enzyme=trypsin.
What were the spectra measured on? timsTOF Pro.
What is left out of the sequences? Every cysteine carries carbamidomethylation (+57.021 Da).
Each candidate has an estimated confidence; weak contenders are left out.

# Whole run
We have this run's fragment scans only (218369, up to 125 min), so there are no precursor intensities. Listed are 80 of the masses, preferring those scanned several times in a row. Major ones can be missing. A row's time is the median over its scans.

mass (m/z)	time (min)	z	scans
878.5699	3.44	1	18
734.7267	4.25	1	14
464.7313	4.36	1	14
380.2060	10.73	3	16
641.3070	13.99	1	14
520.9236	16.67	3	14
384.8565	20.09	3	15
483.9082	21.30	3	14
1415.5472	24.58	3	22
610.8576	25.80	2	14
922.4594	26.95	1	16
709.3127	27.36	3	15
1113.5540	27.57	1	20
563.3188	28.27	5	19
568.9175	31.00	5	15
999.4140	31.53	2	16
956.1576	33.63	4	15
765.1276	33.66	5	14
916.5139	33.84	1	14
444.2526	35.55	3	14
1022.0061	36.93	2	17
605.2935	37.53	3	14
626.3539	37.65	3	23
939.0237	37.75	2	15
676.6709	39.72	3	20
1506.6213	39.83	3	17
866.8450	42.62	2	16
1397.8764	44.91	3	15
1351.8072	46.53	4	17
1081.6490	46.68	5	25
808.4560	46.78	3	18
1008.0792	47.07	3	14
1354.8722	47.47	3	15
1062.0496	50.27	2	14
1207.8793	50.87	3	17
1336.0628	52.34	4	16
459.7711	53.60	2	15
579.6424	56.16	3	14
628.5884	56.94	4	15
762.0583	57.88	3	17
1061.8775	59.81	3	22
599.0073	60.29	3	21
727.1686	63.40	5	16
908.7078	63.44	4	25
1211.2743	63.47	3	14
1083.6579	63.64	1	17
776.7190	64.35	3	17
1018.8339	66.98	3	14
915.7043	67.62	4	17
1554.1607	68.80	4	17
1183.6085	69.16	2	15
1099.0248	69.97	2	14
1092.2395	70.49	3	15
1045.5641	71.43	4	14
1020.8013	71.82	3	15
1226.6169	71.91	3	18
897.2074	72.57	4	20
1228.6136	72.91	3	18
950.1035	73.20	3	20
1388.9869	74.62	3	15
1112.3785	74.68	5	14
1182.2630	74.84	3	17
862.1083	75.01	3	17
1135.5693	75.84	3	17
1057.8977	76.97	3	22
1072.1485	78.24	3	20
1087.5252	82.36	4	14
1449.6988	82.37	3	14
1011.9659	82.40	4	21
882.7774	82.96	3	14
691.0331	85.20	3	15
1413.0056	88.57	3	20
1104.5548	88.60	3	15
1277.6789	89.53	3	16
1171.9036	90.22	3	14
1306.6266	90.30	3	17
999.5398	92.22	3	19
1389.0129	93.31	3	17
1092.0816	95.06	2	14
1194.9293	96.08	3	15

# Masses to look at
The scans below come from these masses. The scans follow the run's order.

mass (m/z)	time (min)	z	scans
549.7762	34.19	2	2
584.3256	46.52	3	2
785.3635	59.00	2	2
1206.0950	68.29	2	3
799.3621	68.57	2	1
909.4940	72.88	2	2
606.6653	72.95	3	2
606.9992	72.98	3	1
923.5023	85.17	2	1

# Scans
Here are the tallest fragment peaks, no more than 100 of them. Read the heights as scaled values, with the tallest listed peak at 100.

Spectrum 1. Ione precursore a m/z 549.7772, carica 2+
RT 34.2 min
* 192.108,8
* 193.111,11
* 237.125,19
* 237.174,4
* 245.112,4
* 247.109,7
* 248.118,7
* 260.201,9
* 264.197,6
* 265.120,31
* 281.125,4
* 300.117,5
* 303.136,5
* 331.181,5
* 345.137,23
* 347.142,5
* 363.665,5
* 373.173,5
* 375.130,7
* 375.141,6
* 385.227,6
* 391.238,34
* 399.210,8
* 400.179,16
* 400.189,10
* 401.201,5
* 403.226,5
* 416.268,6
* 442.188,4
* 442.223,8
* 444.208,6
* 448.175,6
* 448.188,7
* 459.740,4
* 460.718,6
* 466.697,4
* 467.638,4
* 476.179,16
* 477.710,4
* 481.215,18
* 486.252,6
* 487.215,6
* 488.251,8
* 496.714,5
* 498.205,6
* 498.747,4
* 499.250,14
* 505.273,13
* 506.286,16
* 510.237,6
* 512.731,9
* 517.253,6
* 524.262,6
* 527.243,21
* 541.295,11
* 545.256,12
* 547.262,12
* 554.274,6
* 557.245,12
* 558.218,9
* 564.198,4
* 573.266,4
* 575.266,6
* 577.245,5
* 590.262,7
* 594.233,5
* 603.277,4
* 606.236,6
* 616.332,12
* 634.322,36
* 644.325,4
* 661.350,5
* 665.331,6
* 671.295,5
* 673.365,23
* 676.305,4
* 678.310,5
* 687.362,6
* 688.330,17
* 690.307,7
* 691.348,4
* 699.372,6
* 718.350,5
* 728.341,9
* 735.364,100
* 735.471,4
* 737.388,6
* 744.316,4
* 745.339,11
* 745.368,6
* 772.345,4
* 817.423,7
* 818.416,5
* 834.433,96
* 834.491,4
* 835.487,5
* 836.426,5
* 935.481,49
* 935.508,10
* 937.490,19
Identified fragments:
y2 +LK 260.201
y3 +M 391.238
y4 +N 505.273
y5 +E 634.322
y6 +T 735.364
y7 +V 834.433
y8 +T 935.481
b2 +YT 265.120
y4-17 488.251
y6-17 718.350
y7-17 817.423
y8-17^2 459.740
b2-18 247.109
b6-18 690.307
a2 237.125
int TEN 345.137
int ENM 375.130
int VTEN 444.208
int TENM 476.179
Candidate sequences:
* YTVTENMLK 0.99

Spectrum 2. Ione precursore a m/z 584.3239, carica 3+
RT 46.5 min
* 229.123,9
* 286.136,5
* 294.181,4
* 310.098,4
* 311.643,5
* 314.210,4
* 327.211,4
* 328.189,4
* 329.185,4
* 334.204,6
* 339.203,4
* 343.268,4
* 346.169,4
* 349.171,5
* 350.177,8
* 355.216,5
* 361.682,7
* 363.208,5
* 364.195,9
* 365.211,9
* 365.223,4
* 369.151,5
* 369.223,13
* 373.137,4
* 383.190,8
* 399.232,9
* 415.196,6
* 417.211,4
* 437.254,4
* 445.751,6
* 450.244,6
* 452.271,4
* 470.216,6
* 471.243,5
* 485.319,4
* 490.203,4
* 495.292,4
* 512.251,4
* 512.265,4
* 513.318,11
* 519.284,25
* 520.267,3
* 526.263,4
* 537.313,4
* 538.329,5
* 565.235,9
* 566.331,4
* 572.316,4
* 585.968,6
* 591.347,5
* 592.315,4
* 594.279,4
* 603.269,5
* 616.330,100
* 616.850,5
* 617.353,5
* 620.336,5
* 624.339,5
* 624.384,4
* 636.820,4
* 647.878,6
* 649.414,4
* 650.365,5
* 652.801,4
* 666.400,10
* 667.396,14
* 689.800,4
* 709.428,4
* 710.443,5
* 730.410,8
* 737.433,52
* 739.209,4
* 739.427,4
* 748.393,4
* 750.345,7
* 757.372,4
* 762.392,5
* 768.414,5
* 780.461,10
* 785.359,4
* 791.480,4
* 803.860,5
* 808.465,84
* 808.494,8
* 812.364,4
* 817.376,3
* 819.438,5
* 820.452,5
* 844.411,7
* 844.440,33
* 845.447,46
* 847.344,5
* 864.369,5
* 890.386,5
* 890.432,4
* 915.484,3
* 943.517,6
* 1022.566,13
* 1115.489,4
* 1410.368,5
Identified fragments:
y3 +SDK 349.171
y5 +AV 519.284
y6 +P 616.330
y7^2 +L 365.211
y8 +D 844.440
y9 +V 943.517
y13^2 620.336
b4 399.232
b7 +LPG 666.400
b8 +A 737.433
b8^2 369.223
b9 +A 808.465
b11 +VD 1022.566
b13^2 +LP 616.850
b5-17 495.292
b10-17^2 445.751
int VDL 328.189
int LPGA 339.203
b13^2+i 617.353
Candidate sequences:
* KGVNLPGAAVDLPAVSDK 0.99

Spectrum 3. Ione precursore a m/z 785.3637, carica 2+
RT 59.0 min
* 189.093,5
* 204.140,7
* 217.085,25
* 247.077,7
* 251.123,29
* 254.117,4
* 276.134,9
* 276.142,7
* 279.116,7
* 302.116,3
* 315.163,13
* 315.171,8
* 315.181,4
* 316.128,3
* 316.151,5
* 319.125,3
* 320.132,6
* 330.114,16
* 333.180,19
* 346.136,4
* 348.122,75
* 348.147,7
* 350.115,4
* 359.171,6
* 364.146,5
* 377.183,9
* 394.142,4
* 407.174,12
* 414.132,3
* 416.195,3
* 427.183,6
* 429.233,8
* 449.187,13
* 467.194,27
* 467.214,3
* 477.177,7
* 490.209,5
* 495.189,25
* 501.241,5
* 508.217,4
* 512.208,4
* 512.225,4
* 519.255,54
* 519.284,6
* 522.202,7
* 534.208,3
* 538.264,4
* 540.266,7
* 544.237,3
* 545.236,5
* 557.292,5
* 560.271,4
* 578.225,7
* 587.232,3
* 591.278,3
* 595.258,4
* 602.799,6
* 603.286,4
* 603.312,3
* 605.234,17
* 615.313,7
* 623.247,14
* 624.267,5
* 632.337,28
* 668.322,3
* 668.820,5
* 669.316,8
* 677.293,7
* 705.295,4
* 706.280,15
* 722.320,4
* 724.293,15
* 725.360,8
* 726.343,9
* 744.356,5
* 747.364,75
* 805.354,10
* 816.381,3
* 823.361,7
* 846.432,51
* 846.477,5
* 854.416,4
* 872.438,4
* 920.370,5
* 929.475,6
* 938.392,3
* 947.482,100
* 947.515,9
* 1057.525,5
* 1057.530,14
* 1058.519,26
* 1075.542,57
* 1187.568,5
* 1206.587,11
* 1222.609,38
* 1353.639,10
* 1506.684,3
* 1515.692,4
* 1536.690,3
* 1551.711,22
Identified fragments:
y3 +EGK 333.180
y4 +W 519.255
y5 +L 632.337
y6 +D 747.364
y7 +V 846.432
y8 +T 947.482
y9 +Q 1075.542
y10 +F 1222.609
y11 +M 1353.639
b2 +TD 217.085
b3 +M 348.122
b4 +F 495.189
b5 +Q 623.247
b6 +T 724.293
b7 +V 823.361
b8 +D 938.392
y3-18 315.163
y3-17 316.151
y4-18 501.241
y5-17 615.313
y8-18 929.475
y9-18 1057.530
y9-17 1058.519
y10-18^2 602.799
y11-18^2 668.322
y11-17^2 668.820
b3-18 330.114
b4-18 477.177
b5-18 605.234
b6-18 706.280
b7-18 805.354
b8-18 920.370
a4 467.194
int MF-28 251.123
int FQ 276.134
int MF 279.116
int WE 316.128
int FQT-18 359.171
int FQT 377.183
int DMF 394.142
int MFQ 407.174
int TVDL 429.233
int DMFQ 522.202
int DLWE 544.237
y11-17^2+i 669.316
Candidate sequences:
* TDMFQTVDLWEGK 0.99

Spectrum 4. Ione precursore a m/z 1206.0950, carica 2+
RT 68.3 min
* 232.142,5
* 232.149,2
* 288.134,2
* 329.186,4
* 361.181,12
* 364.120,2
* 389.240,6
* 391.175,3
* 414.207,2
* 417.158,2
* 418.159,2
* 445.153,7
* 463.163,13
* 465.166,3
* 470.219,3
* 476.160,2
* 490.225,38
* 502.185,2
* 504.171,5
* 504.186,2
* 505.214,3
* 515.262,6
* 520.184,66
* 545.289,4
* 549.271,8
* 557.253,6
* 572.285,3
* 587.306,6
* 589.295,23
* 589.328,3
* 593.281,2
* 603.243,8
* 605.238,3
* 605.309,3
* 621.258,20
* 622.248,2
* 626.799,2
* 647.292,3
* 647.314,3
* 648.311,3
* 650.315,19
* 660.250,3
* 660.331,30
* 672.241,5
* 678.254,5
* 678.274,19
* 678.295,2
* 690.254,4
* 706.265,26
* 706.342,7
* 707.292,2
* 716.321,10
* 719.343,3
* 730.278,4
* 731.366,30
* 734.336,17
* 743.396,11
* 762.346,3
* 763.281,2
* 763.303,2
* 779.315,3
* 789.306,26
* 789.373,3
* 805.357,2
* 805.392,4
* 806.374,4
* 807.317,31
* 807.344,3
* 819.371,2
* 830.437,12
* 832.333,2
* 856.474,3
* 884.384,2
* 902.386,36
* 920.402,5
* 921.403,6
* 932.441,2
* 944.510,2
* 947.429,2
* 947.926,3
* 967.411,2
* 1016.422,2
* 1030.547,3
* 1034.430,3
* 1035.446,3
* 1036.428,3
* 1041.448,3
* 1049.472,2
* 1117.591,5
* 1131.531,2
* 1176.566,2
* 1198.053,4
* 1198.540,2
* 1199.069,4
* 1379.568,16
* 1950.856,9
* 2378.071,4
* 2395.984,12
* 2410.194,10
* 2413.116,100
Identified fragments:
y2 +GR 232.142
y3 +E 361.181
y4 +E 490.225
y5 +V 589.295
y6 +A 660.331
y7 +A 731.366
y8 +V 830.437
b8 789.373
Candidate sequences:
* SASEMVLADDNFSTIVAAVEEGR 0.90

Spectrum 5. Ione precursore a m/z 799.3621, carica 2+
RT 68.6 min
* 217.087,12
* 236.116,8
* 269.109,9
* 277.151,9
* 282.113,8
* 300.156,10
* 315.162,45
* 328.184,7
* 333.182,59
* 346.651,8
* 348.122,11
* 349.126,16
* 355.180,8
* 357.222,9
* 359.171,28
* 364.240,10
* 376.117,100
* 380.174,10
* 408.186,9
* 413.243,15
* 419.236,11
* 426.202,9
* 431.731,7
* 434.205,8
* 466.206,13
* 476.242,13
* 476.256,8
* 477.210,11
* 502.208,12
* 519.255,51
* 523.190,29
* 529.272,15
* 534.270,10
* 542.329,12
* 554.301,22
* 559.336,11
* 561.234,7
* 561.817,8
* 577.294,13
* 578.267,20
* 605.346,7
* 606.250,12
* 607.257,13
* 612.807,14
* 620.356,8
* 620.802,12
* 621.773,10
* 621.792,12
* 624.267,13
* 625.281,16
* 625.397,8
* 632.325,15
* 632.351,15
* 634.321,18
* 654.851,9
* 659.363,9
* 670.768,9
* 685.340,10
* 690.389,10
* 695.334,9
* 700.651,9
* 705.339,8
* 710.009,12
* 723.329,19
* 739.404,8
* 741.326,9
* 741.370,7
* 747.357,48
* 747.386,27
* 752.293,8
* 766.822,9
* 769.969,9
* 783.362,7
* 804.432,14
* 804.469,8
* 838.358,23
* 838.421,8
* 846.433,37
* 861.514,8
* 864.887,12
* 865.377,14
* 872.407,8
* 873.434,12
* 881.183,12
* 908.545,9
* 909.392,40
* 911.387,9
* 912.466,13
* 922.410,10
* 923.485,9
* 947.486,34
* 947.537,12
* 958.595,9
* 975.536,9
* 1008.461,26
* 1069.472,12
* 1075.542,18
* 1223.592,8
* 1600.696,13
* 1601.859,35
Relative to scan 3, the neutral mass is about 28.00 Da heavier. Shared peaks include scan 3's y3, y4, y5, y6, y7, y8 and y9. Shifted by that mass: scan 3's b3 to 376.117, b4 to 523.190, b6 to 752.293.
Identified fragments:
y3 +EGK 333.182
y4 +W 519.255
y5 +L 632.351
y6 +D 747.357
y7 +V 846.433
y8 +T 947.486
y9 +Q 1075.542
b3 +(+27.99)-TDM 376.117
b4 +F 523.190
b6 +QT 752.293
y3-18 315.162
y9-18^2 529.272
a3 348.122
Candidate sequences:
* (+27.99)-TDMFQTVDLWEGK 0.85

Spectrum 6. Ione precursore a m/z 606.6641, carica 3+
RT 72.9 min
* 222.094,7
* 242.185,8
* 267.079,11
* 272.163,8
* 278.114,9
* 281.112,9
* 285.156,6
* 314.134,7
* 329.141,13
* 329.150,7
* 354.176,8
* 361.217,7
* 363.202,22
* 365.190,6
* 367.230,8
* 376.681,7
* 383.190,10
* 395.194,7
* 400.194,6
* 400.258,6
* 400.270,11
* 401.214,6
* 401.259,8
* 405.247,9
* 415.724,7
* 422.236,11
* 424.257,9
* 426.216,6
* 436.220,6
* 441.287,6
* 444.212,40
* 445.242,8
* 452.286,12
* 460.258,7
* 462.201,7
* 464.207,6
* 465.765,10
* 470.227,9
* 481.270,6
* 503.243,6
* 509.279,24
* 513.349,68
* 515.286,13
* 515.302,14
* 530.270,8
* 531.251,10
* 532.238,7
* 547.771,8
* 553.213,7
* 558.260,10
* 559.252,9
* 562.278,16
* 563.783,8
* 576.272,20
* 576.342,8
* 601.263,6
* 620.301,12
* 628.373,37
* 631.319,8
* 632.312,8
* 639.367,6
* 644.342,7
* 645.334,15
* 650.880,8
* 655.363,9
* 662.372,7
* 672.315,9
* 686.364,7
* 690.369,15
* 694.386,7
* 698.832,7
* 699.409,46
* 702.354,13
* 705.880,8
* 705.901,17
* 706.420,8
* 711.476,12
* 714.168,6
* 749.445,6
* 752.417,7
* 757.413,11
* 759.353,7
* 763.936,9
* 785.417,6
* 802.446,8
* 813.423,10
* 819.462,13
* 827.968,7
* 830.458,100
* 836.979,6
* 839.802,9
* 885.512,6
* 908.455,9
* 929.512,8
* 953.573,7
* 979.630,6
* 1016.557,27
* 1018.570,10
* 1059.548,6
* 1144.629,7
Identified fragments:
y3 +RPK 400.270
y4 +I 513.349
y5 +D 628.373
y6 +A 699.409
y7 +M 830.458
y7^2 415.724
y8 +V 929.512
y9 +S 1016.557
y16^2 827.968
b3 +YGG 278.114
b6 +LQG 576.272
b8 +LL 802.446
y7-17 813.423
y13-17^2 705.901
y16-17^2 819.462
b6-18 558.260
b6-17 559.252
b8-17 785.417
Candidate sequences:
* YGGLQGLLSVMADIRPK 0.99

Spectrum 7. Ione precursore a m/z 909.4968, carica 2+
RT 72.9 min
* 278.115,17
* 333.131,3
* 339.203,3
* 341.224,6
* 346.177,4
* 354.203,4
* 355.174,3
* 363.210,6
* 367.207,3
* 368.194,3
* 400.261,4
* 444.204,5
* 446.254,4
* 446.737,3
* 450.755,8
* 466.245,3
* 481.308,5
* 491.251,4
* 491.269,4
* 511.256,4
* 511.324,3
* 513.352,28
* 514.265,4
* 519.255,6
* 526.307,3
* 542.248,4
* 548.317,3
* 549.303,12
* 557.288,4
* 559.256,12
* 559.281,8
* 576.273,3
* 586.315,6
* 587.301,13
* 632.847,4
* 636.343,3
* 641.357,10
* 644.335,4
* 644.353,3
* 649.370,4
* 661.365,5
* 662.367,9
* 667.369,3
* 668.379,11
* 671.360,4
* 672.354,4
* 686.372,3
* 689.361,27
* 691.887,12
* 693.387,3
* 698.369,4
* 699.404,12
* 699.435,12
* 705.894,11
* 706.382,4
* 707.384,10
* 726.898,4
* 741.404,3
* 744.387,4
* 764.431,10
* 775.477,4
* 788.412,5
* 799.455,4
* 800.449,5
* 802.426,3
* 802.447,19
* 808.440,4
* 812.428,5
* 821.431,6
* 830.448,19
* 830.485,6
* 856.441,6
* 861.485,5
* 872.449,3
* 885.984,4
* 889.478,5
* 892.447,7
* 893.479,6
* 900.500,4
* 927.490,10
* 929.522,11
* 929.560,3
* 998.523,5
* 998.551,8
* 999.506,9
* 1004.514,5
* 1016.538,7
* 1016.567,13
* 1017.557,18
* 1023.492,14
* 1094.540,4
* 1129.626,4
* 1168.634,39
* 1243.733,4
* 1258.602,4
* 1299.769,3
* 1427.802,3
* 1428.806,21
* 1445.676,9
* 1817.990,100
The same neutral mass as scan 6, at another charge and at about the same time. Recurring here: scan 6's b6, b8, y3, y4, y6, y7, y8 and y9.
Identified fragments:
y3 +RPK 400.261
y4 +I 513.352
y6 +AD 699.404
y7 +M 830.448
y8 +V 929.522
y9 +S 1016.567
y10 +L 1129.626
y12 +GL 1299.769
y13 +Q 1427.802
y15^2 +GL 799.455
b3 +YGG 278.115
b5 +LQ 519.255
b6 +G 576.273
b7 +L 689.361
b8 +L 802.447
b9 +S 889.478
y9-18 998.551
y13-17^2 705.894
b6-17 559.256
b7-18 671.360
b9-17 872.449
a7 661.365
a9 861.485
p-18^2 900.500
p 1817.990
Candidate sequences:
* YGGLQGLLSVMADIRPK 0.99

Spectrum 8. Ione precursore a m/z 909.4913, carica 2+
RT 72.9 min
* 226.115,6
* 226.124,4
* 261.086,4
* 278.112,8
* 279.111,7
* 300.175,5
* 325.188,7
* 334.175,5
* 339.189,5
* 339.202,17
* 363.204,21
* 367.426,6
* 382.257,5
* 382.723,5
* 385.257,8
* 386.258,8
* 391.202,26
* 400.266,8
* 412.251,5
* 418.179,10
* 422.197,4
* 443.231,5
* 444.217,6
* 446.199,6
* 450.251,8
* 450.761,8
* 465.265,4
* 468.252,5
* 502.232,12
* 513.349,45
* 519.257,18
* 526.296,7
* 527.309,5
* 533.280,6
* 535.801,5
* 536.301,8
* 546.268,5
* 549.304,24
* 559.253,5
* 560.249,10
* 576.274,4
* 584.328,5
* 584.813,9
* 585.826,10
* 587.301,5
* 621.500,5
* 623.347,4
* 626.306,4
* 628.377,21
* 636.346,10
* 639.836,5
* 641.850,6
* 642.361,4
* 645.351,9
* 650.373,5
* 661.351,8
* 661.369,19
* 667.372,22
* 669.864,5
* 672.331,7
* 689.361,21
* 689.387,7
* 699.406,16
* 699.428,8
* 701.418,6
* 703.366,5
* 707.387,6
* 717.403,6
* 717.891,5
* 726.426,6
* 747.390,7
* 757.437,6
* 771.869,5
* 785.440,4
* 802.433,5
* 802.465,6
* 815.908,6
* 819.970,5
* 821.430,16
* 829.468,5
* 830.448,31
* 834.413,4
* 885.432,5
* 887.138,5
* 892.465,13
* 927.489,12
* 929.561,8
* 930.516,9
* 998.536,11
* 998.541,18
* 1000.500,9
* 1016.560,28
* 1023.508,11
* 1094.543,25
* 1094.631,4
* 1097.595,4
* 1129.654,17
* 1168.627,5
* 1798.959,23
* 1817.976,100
Same neutral mass as scan 6, at another charge and at about the same time. Recurring here: scan 6's b6, b8, y3, y4, y5, y6, y7 and y9.
Identified fragments:
y3 +RPK 400.266
y4 +I 513.349
y5 +D 628.377
y6 +A 699.406
y7 +M 830.448
y8^2 +V 465.265
y9 +S 1016.560
y10 +L 1129.654
y12^2 +GL 650.373
b3 +YGG 278.112
b4 +L 391.202
b5 +Q 519.257
b6 +G 576.274
b7 +L 689.361
b8 +L 802.433
y3-18 382.257
y9-18 998.541
b5-17 502.232
b6-17 559.253
b7-17 672.331
a4 363.204
a7 661.369
Candidate sequences:
* YGGLQGLLSVMADIRPK 0.99

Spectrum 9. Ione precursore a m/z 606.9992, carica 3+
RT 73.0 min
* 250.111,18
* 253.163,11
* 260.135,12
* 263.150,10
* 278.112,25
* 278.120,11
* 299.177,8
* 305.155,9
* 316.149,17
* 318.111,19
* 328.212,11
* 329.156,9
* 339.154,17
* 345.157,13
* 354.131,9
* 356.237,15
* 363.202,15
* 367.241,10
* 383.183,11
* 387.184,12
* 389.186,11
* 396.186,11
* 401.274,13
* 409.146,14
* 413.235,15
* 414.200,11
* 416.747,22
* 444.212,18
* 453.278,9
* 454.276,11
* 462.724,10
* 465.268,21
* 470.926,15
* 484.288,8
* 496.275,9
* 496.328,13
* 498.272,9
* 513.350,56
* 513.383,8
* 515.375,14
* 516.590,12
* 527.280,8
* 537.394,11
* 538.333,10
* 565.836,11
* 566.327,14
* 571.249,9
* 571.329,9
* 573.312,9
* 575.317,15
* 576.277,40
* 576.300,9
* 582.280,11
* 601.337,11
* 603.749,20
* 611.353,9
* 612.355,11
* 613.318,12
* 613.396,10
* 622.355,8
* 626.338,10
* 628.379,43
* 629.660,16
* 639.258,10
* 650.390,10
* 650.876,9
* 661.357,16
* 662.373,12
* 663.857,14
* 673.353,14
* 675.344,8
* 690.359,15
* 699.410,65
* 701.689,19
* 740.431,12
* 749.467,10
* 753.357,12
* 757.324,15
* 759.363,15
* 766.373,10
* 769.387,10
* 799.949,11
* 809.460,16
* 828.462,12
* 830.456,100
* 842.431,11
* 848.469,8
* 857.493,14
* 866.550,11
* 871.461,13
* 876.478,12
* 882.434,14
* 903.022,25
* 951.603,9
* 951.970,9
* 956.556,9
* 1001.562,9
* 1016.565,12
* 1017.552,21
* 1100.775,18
Identified fragments: -
Candidate sequences: not identified

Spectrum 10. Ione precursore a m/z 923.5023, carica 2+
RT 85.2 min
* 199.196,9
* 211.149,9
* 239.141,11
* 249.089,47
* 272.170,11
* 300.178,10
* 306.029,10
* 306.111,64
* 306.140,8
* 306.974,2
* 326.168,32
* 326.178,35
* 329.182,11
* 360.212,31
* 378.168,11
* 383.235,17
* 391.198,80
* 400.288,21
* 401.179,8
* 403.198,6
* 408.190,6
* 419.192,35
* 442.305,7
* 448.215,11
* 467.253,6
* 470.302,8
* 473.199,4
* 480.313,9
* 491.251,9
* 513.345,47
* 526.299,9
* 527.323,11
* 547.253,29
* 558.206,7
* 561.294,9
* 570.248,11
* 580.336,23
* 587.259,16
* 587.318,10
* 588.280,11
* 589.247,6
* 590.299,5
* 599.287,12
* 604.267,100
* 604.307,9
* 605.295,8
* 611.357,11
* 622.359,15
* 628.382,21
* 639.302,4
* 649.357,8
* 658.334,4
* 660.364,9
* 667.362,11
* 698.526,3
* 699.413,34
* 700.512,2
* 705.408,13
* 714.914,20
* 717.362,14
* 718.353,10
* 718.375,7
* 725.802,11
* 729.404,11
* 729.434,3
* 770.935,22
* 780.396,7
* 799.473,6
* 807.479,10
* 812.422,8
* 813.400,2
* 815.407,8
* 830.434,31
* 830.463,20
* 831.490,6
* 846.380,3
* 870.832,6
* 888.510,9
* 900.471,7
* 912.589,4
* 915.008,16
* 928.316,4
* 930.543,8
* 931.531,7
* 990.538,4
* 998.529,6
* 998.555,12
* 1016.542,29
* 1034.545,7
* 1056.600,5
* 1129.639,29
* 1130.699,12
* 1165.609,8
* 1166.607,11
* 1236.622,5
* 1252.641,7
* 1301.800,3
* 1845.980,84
Compared with scan 7, this peptide measures about 28.01 Da heavier. The peaks in common include scan 7's y4, y6, y7, y10 and y15^2. Shifted by that mass: scan 7's b5 to 547.253, b7 to 717.362.
Identified fragments:
y4 513.345
y5 +D 628.382
y6 +A 699.413
y7 +M 830.463
y10 +LSV 1129.639
y14^2 770.935
y15^2 +G 799.473
b2 +(+27.99)-YG 249.089
b3 +G 306.111
b4 +L 419.192
b5 +Q 547.253
b6 +G 604.267
b7 +L 717.362
b8 +L 830.434
b10 +SV 1016.542
y3-17 383.235
y5-17 611.357
y9-18 998.555
y13-18^2 705.408
b4-18 401.179
b8-18 812.422
b8-17 813.400
b10-18 998.529
a4 391.198
p 1845.980
Candidate sequences:
* (+27.99)-YGGLQGLLSVMADIRPK 0.90

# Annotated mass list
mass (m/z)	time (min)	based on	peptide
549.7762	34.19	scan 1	YTVTENMLK
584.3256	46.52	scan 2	KGVNLPGAAVDLPAVSDK
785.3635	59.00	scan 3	TDMFQTVDLWEGK
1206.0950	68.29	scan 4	SASEMVLADDNFSTIVAAVEEGR
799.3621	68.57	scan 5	(+27.99)-TDMFQTVDLWEGK
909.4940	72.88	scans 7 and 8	YGGLQGLLSVMADIRPK
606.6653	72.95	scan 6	YGGLQGLLSVMADIRPK
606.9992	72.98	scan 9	unknown
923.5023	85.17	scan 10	(+27.99)-YGGLQGLLSVMADIRPK